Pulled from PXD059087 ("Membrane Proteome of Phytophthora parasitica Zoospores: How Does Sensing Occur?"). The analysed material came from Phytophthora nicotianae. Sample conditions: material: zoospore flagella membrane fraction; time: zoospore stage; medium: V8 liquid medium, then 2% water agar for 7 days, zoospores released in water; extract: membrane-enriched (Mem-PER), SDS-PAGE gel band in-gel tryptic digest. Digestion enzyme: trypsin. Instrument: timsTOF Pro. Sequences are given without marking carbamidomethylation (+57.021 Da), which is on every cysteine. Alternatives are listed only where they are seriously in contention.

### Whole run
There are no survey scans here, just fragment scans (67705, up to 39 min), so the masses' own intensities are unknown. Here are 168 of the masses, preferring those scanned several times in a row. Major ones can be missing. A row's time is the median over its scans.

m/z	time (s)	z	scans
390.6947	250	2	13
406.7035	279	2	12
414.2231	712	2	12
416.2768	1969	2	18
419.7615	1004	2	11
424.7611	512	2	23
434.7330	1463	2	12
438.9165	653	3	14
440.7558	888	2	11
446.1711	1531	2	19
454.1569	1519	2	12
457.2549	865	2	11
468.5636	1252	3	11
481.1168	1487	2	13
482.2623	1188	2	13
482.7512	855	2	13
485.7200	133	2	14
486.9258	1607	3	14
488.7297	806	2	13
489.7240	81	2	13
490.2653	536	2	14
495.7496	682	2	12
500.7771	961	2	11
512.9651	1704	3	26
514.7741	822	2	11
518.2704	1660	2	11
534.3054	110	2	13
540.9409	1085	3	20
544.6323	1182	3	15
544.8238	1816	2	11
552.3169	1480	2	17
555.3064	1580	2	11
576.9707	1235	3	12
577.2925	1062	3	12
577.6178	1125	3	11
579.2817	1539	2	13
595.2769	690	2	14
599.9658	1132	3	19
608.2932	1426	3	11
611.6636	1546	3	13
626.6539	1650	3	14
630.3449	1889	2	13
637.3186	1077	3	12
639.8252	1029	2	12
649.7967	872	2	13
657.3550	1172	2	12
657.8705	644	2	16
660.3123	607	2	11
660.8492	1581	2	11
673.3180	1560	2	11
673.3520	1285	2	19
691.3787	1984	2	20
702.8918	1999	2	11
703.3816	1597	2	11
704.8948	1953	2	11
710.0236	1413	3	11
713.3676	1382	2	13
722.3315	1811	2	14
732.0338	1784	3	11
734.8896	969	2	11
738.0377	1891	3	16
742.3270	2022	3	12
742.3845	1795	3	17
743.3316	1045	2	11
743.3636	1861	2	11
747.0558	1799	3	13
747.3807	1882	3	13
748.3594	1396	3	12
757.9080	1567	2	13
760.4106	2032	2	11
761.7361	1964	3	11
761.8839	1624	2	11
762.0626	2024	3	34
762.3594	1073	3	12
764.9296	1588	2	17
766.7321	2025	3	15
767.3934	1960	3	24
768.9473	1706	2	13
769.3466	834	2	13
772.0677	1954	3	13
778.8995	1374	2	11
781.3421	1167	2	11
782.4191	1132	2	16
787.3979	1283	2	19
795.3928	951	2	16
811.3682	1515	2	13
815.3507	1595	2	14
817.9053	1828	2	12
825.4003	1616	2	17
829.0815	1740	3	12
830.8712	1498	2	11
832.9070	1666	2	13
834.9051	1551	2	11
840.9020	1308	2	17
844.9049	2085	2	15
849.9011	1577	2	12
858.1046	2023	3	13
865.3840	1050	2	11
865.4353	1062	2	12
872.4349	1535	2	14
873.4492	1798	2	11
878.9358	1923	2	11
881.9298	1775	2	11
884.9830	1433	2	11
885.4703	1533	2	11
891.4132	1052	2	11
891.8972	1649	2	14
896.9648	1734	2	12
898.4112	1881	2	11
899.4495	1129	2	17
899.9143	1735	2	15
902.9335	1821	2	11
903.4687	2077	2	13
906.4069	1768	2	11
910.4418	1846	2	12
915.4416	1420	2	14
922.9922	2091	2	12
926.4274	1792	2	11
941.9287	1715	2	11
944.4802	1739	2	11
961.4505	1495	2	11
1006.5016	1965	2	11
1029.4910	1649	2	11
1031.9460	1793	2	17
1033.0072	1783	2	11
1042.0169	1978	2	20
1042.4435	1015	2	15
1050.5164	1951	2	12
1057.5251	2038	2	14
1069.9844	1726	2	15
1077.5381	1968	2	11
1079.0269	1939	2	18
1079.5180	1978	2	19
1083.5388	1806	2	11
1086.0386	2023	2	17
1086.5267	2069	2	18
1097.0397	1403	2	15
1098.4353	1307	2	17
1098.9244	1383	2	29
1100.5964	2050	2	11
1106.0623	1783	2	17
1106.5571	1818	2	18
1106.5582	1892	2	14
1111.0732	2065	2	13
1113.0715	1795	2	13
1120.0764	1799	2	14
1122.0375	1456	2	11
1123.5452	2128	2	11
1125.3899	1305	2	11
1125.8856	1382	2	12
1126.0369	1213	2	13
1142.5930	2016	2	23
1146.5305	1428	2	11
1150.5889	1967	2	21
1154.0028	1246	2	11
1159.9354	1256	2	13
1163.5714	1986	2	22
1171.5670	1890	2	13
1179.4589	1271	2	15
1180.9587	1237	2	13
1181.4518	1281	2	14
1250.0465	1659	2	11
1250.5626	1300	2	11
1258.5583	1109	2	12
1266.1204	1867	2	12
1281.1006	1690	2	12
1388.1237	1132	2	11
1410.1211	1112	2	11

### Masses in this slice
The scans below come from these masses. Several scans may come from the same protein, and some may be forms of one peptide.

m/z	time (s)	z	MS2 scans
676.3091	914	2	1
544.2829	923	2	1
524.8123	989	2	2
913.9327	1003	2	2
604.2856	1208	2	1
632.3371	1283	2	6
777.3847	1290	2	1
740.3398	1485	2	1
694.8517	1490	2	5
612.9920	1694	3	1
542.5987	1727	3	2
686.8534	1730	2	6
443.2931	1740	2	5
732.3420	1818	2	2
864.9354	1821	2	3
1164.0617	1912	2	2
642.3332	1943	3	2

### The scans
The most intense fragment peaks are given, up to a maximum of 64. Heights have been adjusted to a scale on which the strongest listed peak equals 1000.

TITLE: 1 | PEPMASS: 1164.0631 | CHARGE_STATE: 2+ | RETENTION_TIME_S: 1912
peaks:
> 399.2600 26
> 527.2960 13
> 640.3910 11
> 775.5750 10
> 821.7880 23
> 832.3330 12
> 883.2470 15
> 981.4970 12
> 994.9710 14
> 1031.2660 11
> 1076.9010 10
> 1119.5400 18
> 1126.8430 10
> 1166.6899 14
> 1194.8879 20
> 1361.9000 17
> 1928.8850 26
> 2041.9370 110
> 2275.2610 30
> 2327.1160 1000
Proposed peptides:
  RPTGNEEEDQDSVTEIQLPVA, probability 0.60
  none of these, probability 0.40
Protein: AraC effector-binding domain-containing protein (L914_02785, W2LVA9), if the peptide is right
Assignments: 399.2600 [y4], 640.3910 [y6], 1928.8850 [b17], 2041.9370 [b18], 1119.5400 [b20²⁺], 2327.1160 [precursor]

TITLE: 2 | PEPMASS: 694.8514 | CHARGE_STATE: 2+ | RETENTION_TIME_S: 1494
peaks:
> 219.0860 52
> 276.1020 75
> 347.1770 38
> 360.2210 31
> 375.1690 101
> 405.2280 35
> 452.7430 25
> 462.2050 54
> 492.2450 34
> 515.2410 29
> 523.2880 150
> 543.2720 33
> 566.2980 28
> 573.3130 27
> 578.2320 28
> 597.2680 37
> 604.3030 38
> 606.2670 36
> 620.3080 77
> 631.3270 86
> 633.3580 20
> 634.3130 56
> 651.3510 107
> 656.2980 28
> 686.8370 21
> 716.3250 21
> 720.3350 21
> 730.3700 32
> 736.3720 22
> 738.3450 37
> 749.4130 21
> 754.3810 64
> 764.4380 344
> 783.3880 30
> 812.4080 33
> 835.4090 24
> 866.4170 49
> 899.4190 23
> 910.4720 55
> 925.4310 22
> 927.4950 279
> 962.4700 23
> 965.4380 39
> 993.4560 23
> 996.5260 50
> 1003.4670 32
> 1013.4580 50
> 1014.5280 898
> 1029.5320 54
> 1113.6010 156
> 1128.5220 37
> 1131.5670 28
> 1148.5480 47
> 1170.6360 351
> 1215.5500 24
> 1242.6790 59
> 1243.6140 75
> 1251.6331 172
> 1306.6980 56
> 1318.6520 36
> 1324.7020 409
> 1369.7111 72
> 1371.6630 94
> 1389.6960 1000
Proposed peptides:
  M(+15.99)AGVSYLQYVNK, probability 0.99
Protein: ATP synthase subunit epsilon, mitochondrial (L914_10924, W2L0Q9)
Assignments: 360.2210 [y3], 523.2880 [y4], 651.3510 [y5], 764.4380 [y6], 927.4950 [y7], 1014.5280 [y8], 1113.6010 [y9], 1170.6360 [y10], 276.1020 [b3], 375.1690 [b4], 462.2050 [b5], 738.3450 [b7], 866.4170 [b8], 1128.5220 [b10], 634.3130 [y5-NH3], 910.4720 [y7-NH3], 996.5260 [y8-H2O], 720.3350 [b7-H2O], 347.1770 [a4], 492.2450 [SYLQ internal]

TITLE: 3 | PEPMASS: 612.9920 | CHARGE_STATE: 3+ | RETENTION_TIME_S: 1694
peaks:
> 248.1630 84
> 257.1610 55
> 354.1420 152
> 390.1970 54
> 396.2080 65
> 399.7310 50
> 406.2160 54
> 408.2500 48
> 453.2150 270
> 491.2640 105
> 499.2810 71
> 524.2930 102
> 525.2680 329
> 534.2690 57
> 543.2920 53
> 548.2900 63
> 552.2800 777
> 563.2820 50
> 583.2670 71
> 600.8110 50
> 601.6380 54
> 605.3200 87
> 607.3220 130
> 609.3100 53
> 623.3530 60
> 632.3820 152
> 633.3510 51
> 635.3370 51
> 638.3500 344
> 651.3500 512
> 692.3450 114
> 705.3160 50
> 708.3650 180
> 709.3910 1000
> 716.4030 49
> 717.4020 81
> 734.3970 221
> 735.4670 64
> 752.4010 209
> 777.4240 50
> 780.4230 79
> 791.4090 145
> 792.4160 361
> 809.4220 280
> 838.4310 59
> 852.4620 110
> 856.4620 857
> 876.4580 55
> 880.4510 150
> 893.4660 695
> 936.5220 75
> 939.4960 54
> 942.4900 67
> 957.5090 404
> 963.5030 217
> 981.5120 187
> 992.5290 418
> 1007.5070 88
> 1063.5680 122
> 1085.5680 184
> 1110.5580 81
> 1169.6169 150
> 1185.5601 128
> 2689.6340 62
Proposed peptides:
  THDVVVTGATFAINYTK, probability 0.99
Protein: AraC effector-binding domain-containing protein (L914_02785, W2LVA9)
Assignments: 248.1630 [y2], 525.2680 [y4], 638.3500 [y5], 709.3910 [y6], 856.4620 [y7], 957.5090 [y8], 1085.5680 [y10], 543.2920 [y10²⁺], 354.1420 [b3], 453.2150 [b4], 552.2800 [b5], 651.3500 [b6], 752.4010 [b7], 809.4220 [b8], 880.4510 [b9], 981.5120 [b10], 491.2640 [b10²⁺], 939.4960 [y8-H2O], 534.2690 [b5-H2O], 633.3510 [b6-H2O], 734.3970 [b7-H2O], 791.4090 [b8-H2O], 396.2080 [b8-H2O²⁺], 963.5030 [b10-H2O], 1110.5580 [b11-H2O], 623.3530 [a6], 852.4620 [a9], 607.3220 [precursor-NH3³⁺]
Apparently also in the isolation window: YAVTCLIMQK/2 at m/z 613.82, with 406.2160 [y3], 632.3820 [y5], 792.4160 [y6], 893.4660 [y7], 992.5290 [y8], 1063.5680 [y9]

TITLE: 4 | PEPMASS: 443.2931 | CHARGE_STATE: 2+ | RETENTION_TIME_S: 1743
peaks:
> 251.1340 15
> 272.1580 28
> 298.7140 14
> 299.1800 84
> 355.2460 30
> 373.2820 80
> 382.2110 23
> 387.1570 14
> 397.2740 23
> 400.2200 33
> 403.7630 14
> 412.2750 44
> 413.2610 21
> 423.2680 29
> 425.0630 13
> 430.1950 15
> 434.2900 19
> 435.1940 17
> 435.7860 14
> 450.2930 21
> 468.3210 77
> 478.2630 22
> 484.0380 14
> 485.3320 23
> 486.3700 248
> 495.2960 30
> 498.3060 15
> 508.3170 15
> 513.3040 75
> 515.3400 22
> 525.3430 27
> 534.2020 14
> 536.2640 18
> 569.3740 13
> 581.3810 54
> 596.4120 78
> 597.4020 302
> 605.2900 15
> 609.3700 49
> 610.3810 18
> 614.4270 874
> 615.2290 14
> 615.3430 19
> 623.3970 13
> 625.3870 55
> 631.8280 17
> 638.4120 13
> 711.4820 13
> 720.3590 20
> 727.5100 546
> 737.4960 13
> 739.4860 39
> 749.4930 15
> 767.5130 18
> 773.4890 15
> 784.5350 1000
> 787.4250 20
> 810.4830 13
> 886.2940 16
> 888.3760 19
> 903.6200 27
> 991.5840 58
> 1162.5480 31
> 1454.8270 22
Proposed peptides:
  TGLQILLK, probability 0.99
Protein: MPN domain-containing protein (L915_10423, W2L1E1)
Assignments: 373.2820 [y3], 486.3700 [y4], 614.4270 [y5], 727.5100 [y6], 784.5350 [y7], 272.1580 [b3], 400.2200 [b4], 513.3040 [b5], 597.4020 [y5-NH3], 767.5130 [y7-NH3], 382.2110 [b4-H2O], 495.2960 [b5-H2O], 609.3700 [b6-NH3], 434.2900 [precursor-H2O²⁺], 468.3210 [LQIL internal]

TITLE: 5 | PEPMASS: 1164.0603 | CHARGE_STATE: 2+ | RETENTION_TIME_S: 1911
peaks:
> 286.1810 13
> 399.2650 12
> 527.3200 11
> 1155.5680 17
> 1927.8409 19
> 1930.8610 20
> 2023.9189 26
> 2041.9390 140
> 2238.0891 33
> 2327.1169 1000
Proposed peptides:
  RPTGNEEEDQDSVTEIQLPVA, probability 0.60
  none of these, probability 0.40
Protein: AraC effector-binding domain-containing protein (L914_02785, W2LVA9), if the peptide is right
Assignments: 286.1810 [y3], 399.2650 [y4], 527.3200 [y5], 2041.9390 [b18], 2238.0891 [b20], 2023.9189 [b18-H2O], 1155.5680 [precursor-NH3²⁺], 2327.1169 [precursor]

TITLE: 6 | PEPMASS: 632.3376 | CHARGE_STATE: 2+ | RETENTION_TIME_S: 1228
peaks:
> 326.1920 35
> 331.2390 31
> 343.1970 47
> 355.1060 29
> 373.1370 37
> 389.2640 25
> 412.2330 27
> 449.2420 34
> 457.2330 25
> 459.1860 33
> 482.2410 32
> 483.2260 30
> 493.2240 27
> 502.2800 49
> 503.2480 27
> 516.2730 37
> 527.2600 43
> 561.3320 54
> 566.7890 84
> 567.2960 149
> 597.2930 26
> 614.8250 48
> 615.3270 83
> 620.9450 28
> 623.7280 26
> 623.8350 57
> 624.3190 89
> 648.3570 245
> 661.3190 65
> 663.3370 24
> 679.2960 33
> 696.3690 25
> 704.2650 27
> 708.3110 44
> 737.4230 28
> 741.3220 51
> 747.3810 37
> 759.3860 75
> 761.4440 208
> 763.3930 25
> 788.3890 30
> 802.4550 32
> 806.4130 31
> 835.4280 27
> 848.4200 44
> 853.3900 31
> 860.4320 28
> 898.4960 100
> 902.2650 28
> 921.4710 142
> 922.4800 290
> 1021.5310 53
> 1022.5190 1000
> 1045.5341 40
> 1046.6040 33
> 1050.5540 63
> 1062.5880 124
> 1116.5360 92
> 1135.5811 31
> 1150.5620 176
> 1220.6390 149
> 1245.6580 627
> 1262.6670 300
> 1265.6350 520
Proposed peptides:
  LQTCISTELAK, probability 0.99
Protein: DnaJ homologue subfamily C GRV2/DNAJC13 N-terminal domain-containing protein (AM587_10008752, A0A0W8CL68)
Assignments: 331.2390 [y3], 561.3320 [y5], 648.3570 [y6], 761.4440 [y7], 921.4710 [y8], 1022.5190 [y9], 1150.5620 [y10], 343.1970 [b3], 503.2480 [y9-NH3²⁺], 566.7890 [y10-H2O²⁺]

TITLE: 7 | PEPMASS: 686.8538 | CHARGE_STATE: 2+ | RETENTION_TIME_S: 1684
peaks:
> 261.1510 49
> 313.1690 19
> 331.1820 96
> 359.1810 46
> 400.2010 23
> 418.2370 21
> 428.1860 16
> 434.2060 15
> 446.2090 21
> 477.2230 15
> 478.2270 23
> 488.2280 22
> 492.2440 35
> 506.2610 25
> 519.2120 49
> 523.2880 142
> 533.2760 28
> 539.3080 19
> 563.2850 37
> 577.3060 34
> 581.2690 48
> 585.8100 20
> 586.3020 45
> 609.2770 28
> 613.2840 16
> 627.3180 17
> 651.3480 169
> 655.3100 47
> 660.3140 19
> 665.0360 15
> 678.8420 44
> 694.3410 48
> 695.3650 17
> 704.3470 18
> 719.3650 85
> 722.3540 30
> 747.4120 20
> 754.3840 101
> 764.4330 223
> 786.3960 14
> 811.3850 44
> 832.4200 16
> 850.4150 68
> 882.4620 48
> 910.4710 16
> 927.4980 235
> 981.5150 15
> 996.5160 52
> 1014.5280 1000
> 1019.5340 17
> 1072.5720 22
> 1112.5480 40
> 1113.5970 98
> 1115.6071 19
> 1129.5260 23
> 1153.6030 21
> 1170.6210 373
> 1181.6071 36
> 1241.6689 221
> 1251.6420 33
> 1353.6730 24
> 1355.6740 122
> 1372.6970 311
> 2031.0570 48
Compared with scan 2, this peptide measures about 16.00 Da lighter. The peaks in common include that scan's y4, y5, y6, y7, y8, y9 and y10. Moved by the same mass: that scan's b4 to 359.1810, b5 to 446.2090, b7 to 722.3540, b8 to 850.4150, b10 to 1112.5480.
Proposed peptides:
  MAGVSYLQYVNK, probability 0.99
Protein: ATP synthase subunit epsilon, mitochondrial (L914_10924, W2L0Q9)
Assignments: 523.2880 [y4], 651.3480 [y5], 764.4330 [y6], 927.4980 [y7], 1014.5280 [y8], 1113.5970 [y9], 1170.6210 [y10], 585.8100 [y10²⁺], 1241.6689 [y11], 359.1810 [b4], 446.2090 [b5], 609.2770 [b6], 722.3540 [b7], 850.4150 [b8], 1112.5480 [b10], 506.2610 [y4-NH3], 747.4120 [y6-NH3], 910.4710 [y7-NH3], 996.5160 [y8-H2O], 1153.6030 [y10-NH3], 577.3060 [y10-NH3²⁺], 704.3470 [b7-H2O], 331.1820 [a4], 1372.6970 [precursor], 492.2440 [SYLQ internal]

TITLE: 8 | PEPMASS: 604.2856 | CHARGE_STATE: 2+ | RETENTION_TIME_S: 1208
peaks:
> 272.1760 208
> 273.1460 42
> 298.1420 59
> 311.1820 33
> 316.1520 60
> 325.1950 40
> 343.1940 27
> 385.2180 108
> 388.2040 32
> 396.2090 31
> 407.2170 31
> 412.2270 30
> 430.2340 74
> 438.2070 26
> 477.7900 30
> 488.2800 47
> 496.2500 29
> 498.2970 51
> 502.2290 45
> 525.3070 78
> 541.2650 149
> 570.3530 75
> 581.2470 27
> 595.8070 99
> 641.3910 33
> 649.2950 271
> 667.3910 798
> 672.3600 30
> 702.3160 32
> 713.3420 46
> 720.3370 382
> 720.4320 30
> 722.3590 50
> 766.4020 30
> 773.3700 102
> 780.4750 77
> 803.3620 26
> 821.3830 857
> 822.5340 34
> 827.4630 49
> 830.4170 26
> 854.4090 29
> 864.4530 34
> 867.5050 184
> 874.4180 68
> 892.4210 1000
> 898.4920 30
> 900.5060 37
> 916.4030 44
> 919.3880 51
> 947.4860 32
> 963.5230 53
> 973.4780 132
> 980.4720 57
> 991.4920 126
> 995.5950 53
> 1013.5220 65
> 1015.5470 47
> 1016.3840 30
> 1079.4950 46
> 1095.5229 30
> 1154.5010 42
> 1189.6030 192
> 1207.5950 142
Proposed peptides:
  DTVATAFDDPR, probability 0.99
Protein: Spermidine synthase (AM587_10007781, W2KBN6)
Assignments: 272.1760 [y2], 502.2290 [y4], 649.2950 [y5], 720.3370 [y6], 892.4210 [y8], 991.4920 [y9], 496.2500 [y9²⁺], 316.1520 [b3], 821.3830 [b8], 874.4180 [y8-H2O], 438.2070 [y8-NH3²⁺], 973.4780 [y9-H2O], 298.1420 [b3-H2O], 541.2650 [b6-H2O], 803.3620 [b8-H2O]

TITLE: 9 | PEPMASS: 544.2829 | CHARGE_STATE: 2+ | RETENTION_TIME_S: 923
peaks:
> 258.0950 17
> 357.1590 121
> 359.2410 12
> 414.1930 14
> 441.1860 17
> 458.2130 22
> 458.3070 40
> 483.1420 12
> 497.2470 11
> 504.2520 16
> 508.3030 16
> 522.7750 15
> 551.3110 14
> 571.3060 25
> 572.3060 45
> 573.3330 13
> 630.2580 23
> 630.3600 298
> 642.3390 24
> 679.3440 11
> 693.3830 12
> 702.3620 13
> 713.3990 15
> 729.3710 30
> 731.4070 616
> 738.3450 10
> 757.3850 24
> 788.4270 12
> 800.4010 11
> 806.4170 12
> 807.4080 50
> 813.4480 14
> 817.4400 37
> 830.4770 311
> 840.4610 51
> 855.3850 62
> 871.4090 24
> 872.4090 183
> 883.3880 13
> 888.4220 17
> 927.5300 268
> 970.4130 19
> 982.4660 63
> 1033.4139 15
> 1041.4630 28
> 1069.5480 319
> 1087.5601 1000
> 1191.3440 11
Proposed peptides:
  CPVTGDVAIR, probability 0.99
Protein: Choline/ethanolamine kinase (AM588_10006105, A0A0W8DDW0)
Assignments: 359.2410 [y3], 458.3070 [y4], 573.3330 [y5], 630.3600 [y6], 731.4070 [y7], 830.4770 [y8], 927.5300 [y9], 258.0950 [b2], 357.1590 [b3], 458.2130 [b4], 630.2580 [b6], 713.3990 [y7-H2O], 813.4480 [y8-NH3], 1087.5601 [precursor]

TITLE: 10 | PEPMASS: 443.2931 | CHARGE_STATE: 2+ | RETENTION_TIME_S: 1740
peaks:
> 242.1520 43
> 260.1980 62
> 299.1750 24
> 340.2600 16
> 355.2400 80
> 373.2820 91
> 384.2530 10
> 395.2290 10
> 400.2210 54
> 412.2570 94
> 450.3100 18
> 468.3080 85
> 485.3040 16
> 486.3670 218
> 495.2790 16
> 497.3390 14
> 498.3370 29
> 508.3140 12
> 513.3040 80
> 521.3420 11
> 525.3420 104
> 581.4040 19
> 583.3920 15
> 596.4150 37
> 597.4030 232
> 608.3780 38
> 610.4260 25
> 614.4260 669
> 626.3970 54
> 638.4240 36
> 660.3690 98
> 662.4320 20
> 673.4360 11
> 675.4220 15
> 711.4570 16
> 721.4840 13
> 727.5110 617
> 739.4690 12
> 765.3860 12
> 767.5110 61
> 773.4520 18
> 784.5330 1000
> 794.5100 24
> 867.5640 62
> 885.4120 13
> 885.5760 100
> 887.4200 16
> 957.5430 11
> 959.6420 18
Same precursor as scan 4 and at about the same time. The peaks in common include that scan's b4, b5, y3, y4, y5, y6 and y7.
Proposed peptides:
  TGLQILLK, probability 0.99
Protein: MPN domain-containing protein (L915_10423, W2L1E1)
Assignments: 260.1980 [y2], 373.2820 [y3], 486.3670 [y4], 614.4260 [y5], 727.5110 [y6], 784.5330 [y7], 400.2210 [b4], 513.3040 [b5], 739.4690 [b7], 597.4030 [y5-NH3], 767.5110 [y7-NH3], 384.2530 [y7-NH3²⁺], 608.3780 [b6-H2O], 885.5760 [precursor], 242.1520 [LQ internal], 299.1750 [GLQ internal], 340.2600 [ILL internal], 412.2570 [GLQI internal]

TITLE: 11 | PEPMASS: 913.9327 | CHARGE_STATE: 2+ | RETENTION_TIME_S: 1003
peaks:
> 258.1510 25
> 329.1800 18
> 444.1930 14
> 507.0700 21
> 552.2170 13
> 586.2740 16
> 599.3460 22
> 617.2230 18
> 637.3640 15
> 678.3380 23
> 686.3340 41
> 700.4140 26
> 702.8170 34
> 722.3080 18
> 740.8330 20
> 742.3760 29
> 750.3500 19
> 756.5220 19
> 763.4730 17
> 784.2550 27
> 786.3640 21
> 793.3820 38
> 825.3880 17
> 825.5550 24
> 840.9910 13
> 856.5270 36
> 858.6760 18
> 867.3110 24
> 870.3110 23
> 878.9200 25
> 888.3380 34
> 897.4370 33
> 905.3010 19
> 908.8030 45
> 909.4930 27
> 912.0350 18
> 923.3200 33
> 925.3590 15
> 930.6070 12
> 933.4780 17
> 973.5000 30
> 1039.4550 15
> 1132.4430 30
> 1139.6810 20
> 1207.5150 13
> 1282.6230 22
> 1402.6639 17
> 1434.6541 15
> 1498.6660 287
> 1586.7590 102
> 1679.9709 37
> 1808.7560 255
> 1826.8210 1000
Proposed peptides: no peptide assigned

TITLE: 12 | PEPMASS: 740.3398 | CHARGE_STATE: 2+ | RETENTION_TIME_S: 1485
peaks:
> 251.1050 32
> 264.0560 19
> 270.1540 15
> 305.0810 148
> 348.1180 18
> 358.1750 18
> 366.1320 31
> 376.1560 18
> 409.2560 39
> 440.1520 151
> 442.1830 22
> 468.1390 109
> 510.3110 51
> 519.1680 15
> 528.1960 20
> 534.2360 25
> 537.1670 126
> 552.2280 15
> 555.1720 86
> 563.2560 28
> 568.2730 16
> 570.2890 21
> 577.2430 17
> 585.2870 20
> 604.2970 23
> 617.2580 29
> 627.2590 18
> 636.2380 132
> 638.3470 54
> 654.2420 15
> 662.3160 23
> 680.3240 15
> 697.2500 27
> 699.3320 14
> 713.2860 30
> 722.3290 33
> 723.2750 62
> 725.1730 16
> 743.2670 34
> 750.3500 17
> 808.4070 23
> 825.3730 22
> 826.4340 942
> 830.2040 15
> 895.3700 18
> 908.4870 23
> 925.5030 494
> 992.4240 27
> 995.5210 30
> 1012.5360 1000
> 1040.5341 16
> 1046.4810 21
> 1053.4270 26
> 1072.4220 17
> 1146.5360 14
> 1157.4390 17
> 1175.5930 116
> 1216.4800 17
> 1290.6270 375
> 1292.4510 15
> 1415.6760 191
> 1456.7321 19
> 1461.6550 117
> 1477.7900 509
Proposed peptides:
  (+42.01)-M(+15.99)DYSVSTQTYVK, probability 0.99
Protein: MPN domain-containing protein (L915_10423, W2L1E1)
Assignments: 638.3470 [y5], 826.4340 [y7], 925.5030 [y8], 1012.5360 [y9], 1175.5930 [y10], 1290.6270 [y11], 305.0810 [b2], 468.1390 [b3], 555.1720 [b4], 654.2420 [b5], 808.4070 [y7-H2O], 908.4870 [y8-NH3], 995.5210 [y9-NH3], 537.1670 [b4-H2O], 636.2380 [b5-H2O], 723.2750 [b6-H2O], 1053.4270 [b9-H2O], 1216.4800 [b10-H2O], 440.1520 [a3], 251.1050 [YS internal], 348.1180 [DYS-H2O internal], 366.1320 [DYS internal]

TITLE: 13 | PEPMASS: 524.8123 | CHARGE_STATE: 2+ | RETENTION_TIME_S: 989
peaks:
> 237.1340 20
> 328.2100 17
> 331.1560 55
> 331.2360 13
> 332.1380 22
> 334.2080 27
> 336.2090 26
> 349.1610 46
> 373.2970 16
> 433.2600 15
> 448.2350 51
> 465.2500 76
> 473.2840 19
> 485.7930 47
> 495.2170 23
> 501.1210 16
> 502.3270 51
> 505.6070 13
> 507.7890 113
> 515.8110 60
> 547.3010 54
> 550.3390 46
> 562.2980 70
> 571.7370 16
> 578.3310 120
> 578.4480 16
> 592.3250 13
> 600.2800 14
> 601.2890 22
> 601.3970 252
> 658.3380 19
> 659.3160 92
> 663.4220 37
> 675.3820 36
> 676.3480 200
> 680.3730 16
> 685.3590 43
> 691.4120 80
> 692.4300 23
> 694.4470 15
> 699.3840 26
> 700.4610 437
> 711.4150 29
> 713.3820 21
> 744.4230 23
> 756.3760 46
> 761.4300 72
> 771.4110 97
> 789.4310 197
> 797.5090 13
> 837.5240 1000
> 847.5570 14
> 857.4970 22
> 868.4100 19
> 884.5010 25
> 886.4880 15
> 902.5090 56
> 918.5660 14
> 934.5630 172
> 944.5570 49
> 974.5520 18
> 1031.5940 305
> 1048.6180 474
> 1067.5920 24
Proposed peptides:
  NPHVVELLK, probability 0.99
Protein: MPN domain-containing protein (L915_10423, W2L1E1)
Assignments: 502.3270 [y4], 601.3970 [y5], 700.4610 [y6], 837.5240 [y7], 934.5630 [y8], 349.1610 [b3], 448.2350 [b4], 547.3010 [b5], 676.3480 [b6], 789.4310 [b7], 902.5090 [b8], 331.1560 [b3-H2O], 332.1380 [b3-NH3], 658.3380 [b6-H2O], 659.3160 [b6-NH3], 771.4110 [b7-H2O], 884.5010 [b8-H2O], 761.4300 [a7], 515.8110 [precursor-H2O²⁺], 1048.6180 [precursor], 237.1340 [HV internal], 433.2600 [PHVV internal], 465.2500 [HVVE internal], 562.2980 [PHVVE internal], 675.3820 [PHVVEL internal]

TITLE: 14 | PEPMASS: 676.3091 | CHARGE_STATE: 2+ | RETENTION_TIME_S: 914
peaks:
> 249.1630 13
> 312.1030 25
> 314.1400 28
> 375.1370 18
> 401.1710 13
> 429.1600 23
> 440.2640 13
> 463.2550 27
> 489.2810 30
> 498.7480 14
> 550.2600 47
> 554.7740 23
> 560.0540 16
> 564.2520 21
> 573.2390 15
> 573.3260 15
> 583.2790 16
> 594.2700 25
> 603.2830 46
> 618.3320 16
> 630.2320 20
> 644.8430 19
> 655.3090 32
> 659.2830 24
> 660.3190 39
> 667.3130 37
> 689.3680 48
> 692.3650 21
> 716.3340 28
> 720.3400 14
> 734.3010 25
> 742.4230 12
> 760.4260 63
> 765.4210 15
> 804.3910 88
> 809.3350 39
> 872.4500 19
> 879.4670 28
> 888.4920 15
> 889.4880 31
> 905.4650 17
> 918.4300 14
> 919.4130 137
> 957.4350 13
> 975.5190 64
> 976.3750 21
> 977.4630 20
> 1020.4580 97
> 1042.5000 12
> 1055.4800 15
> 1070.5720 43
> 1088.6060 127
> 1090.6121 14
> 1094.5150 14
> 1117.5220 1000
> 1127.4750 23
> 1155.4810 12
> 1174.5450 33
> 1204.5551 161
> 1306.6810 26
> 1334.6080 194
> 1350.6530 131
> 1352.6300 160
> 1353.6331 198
Proposed peptides:
  FSPTDDAEAATAR, probability 0.99
Protein: Uncharacterized protein (L914_14428, W2MVA3)
Assignments: 489.2810 [y5], 618.3320 [y6], 689.3680 [y7], 804.3910 [y8], 919.4130 [y9], 1020.4580 [y10], 1117.5220 [y11], 1204.5551 [y12], 734.3010 [b7], 550.2600 [y11-H2O²⁺], 594.2700 [y12-NH3²⁺], 667.3130 [precursor-H2O²⁺], 314.1400 [PTD internal], 401.1710 [SPTD internal]

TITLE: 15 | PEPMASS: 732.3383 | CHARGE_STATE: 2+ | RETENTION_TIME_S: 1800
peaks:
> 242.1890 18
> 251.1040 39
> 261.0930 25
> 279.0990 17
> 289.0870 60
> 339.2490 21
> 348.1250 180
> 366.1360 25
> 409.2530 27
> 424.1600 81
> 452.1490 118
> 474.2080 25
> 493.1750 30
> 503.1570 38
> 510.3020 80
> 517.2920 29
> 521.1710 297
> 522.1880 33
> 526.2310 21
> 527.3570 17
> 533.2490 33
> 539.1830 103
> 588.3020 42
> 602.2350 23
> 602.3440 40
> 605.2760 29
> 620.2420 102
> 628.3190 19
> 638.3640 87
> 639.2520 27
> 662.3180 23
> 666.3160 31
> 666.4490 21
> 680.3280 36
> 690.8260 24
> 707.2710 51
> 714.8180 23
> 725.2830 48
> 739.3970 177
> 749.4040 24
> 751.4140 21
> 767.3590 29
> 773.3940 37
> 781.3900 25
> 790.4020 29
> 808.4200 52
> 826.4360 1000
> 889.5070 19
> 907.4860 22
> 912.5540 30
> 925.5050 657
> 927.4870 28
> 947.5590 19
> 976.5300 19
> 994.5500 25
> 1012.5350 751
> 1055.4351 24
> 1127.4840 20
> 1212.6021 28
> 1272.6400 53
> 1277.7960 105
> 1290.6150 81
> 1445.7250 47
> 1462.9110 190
Compared with scan 12, the neutral mass is about 16.00 Da lighter. The peaks in common include scan 12's y7, y8, y9 and y11.
Proposed peptides:
  (+42.01)-MDYSVSTQTYVK, probability 0.99
Protein: MPN domain-containing protein (L915_10423, W2L1E1)
Assignments: 510.3020 [y4], 739.3970 [y6], 826.4360 [y7], 925.5050 [y8], 1012.5350 [y9], 588.3020 [y10²⁺], 1290.6150 [y11], 289.0870 [b2], 452.1490 [b3], 539.1830 [b4], 725.2830 [b6], 1055.4351 [b9], 808.4200 [y7-H2O], 907.4860 [y8-H2O], 521.1710 [b4-H2O], 620.2420 [b5-H2O], 707.2710 [b6-H2O], 261.0930 [a2], 424.1600 [a3], 251.1040 [YS internal], 279.0990 [DY internal]

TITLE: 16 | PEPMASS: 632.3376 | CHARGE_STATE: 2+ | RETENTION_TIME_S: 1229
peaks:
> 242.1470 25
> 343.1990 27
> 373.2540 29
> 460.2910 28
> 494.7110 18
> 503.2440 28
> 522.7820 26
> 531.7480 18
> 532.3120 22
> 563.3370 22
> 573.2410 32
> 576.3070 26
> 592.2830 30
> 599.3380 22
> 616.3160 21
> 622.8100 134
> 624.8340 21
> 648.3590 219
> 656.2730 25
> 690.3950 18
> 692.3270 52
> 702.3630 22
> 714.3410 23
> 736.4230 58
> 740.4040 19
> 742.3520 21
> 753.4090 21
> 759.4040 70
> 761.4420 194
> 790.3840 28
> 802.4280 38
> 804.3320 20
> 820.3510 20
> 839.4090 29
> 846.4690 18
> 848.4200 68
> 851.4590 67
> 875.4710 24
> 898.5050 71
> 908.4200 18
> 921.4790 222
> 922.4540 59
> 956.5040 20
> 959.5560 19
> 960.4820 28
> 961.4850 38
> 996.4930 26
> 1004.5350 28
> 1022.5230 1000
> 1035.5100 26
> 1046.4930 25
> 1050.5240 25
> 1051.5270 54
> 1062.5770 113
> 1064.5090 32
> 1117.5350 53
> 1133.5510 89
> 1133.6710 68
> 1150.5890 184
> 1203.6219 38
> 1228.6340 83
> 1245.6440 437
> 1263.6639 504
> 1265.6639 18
The same precursor as scan 6 and at about the same time. Recurring here: that scan's b3, y6, y7, y8 and y9.
Proposed peptides:
  LQTCISTELAK, probability 0.99
Protein: DnaJ homologue subfamily C GRV2/DNAJC13 N-terminal domain-containing protein (AM587_10008752, A0A0W8CL68)
Assignments: 648.3590 [y6], 761.4420 [y7], 921.4790 [y8], 1022.5230 [y9], 1150.5890 [y10], 242.1470 [b2], 343.1990 [b3], 616.3160 [b5], 1133.5510 [y10-NH3], 1263.6639 [precursor]

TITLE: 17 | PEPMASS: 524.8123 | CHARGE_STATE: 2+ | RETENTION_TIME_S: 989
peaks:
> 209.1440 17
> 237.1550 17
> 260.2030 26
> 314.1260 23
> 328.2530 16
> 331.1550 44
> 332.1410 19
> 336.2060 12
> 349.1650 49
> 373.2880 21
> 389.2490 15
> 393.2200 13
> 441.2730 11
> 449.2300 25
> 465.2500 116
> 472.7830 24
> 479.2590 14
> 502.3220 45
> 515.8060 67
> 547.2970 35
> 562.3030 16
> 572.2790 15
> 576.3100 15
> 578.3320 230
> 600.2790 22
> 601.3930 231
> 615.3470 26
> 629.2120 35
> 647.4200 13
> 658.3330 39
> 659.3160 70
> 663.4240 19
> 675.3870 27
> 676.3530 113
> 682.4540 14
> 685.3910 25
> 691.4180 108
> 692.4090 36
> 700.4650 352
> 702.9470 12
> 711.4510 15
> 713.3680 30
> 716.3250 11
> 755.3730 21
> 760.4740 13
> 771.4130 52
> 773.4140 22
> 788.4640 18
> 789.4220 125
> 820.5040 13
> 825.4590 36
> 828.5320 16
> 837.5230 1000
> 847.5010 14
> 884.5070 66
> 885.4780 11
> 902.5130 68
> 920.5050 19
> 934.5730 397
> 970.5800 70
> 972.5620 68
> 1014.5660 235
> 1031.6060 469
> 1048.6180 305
Same precursor as scan 13 and at about the same time. Recurring here: that scan's b6, b7, b8, y4, y5, y6, y7 and y8.
Proposed peptides:
  NPHVVELLK, probability 0.99
Protein: MPN domain-containing protein (L915_10423, W2L1E1)
Assignments: 373.2880 [y3], 502.3220 [y4], 601.3930 [y5], 700.4650 [y6], 837.5230 [y7], 934.5730 [y8], 349.1650 [b3], 547.2970 [b5], 676.3530 [b6], 789.4220 [b7], 902.5130 [b8], 682.4540 [y6-H2O], 820.5040 [y7-NH3], 331.1550 [b3-H2O], 332.1410 [b3-NH3], 658.3330 [b6-H2O], 659.3160 [b6-NH3], 771.4130 [b7-H2O], 884.5070 [b8-H2O], 885.4780 [b8-NH3], 515.8060 [precursor-H2O²⁺], 1048.6180 [precursor], 336.2060 [HVV internal], 441.2730 [VVEL internal], 465.2500 [HVVE internal], 562.3030 [PHVVE internal], 675.3870 [PHVVEL internal]

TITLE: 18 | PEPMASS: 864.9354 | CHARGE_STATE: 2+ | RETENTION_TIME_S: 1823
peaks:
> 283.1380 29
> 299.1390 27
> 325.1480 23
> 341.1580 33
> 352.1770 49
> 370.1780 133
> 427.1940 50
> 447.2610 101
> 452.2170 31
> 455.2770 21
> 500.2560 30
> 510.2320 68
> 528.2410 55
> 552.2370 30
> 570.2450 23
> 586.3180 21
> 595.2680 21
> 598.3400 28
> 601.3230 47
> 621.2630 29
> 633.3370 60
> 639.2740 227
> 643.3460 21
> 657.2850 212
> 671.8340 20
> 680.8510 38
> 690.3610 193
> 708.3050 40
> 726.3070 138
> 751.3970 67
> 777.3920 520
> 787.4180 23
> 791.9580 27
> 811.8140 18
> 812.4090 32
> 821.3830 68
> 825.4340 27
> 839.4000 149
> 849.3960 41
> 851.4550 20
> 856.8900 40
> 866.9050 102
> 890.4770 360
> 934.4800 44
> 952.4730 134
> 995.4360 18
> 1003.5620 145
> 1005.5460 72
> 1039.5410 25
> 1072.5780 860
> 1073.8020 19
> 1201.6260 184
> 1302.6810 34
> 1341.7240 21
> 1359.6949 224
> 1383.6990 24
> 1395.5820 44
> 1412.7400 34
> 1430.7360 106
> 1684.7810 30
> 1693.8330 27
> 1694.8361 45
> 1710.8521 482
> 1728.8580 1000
Proposed peptides: unassigned

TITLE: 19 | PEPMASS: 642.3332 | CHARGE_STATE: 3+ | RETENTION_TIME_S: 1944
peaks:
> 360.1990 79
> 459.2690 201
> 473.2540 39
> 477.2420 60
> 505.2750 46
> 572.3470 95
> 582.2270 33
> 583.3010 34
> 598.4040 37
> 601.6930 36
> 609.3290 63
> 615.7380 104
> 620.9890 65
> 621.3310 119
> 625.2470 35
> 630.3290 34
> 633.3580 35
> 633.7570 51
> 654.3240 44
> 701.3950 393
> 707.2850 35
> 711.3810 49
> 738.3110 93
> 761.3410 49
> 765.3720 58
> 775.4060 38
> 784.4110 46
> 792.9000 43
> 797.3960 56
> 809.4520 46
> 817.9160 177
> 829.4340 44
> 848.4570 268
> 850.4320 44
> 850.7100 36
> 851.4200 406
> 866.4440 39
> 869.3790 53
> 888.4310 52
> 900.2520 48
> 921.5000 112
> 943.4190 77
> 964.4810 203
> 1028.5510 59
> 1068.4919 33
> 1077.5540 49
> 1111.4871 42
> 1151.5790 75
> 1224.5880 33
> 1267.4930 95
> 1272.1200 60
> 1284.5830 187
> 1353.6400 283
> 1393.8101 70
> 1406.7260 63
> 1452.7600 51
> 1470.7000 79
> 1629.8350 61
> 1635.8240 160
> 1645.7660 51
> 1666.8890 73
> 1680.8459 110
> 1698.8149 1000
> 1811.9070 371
Proposed peptides:
  LLDLNHEELM(+15.99)ELVNAR, probability 0.99
Protein: 40S ribosomal protein S15 (L914_17179, W2MI60)
Assignments: 360.1990 [y3], 459.2690 [y4], 572.3470 [y5], 701.3950 [y6], 1470.7000 [y12], 1698.8149 [y14], 1811.9070 [y15], 964.4810 [b8], 1077.5540 [b9], 1224.5880 [b10], 1353.6400 [b11]

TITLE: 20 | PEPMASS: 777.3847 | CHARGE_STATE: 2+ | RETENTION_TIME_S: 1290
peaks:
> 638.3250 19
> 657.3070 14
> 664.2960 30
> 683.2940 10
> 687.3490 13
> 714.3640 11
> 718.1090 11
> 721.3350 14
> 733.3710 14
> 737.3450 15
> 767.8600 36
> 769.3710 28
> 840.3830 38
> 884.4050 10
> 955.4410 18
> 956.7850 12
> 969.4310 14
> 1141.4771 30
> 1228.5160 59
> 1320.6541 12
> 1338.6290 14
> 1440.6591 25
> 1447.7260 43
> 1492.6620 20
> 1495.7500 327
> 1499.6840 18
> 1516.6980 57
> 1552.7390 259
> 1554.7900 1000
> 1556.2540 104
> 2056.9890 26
Proposed peptides:
  LLVSGDESDYSNVR, probability 0.90
Protein: Uncharacterized protein (L914_11195, W2N405)
Assignments: 638.3250 [y5], 840.3830 [y7], 969.4310 [y8], 1141.4771 [y10], 1228.5160 [y11], 664.2960 [y12²⁺], 1440.6591 [y13], 714.3640 [b7]

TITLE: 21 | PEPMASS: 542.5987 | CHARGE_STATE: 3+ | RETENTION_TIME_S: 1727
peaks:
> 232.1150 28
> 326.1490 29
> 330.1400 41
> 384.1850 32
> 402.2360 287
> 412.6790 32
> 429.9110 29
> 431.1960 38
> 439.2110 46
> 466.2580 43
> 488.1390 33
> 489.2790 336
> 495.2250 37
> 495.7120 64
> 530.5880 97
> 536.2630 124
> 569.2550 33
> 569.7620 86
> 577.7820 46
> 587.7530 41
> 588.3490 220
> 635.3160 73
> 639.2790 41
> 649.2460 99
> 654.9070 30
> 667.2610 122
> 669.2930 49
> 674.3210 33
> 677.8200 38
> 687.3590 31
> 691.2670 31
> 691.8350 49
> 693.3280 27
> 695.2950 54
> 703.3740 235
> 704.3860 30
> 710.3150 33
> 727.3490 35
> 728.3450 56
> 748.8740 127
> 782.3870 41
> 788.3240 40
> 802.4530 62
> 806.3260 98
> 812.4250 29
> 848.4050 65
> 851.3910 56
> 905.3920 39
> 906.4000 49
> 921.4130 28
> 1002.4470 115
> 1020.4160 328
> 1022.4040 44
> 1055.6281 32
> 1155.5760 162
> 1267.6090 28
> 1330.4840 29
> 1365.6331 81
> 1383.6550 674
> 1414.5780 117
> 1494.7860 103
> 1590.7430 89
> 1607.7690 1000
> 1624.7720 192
Proposed peptides: none found

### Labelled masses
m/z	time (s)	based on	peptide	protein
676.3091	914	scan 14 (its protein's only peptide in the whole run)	FSPTDDAEAATAR	Uncharacterized protein (W2MVA3) (rests on one peptide)
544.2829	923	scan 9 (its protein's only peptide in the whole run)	CPVTGDVAIR	Choline/ethanolamine kinase (A0A0W8DDW0) (rests on one peptide)
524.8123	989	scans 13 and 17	NPHVVELLK	MPN domain-containing protein (W2L1E1)
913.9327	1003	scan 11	unknown	-
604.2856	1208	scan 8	DTVATAFDDPR	Spermidine synthase (W2KBN6)
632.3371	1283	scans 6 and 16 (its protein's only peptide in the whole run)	LQTCISTELAK	DnaJ homologue subfamily C GRV2/DNAJC13 N-terminal domain-containing protein (A0A0W8CL68) (rests on one peptide)
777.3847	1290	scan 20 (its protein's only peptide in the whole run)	LLVSGDESDYSNVR	Uncharacterized protein (W2N405) (rests on one peptide)
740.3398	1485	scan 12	(+42.01)-M(+15.99)DYSVSTQTYVK	MPN domain-containing protein (W2L1E1)
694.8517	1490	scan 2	M(+15.99)AGVSYLQYVNK	ATP synthase subunit epsilon, mitochondrial (W2L0Q9)
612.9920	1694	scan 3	THDVVVTGATFAINYTK	AraC effector-binding domain-containing protein (W2LVA9)
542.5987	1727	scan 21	unknown	-
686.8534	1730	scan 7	MAGVSYLQYVNK	ATP synthase subunit epsilon, mitochondrial (W2L0Q9)
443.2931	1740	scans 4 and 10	TGLQILLK	MPN domain-containing protein (W2L1E1)
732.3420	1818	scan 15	(+42.01)-MDYSVSTQTYVK	MPN domain-containing protein (W2L1E1)
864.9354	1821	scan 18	unknown	-
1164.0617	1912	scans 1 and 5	RPTGNEEEDQDSVTEIQLPVA (uncertain)	AraC effector-binding domain-containing protein (W2LVA9), if the peptide is right
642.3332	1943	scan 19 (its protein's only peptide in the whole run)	LLDLNHEELM(+15.99)ELVNAR	40S ribosomal protein S15 (W2MI60) (rests on one peptide)

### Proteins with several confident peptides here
- Scans 4, 10, 12, 13, 15 and 17: 3 peptides of MPN domain-containing protein (L915_10423, W2L1E1). These scans cover residues 17-28, 145-152 and 203-211 of its 214 residues.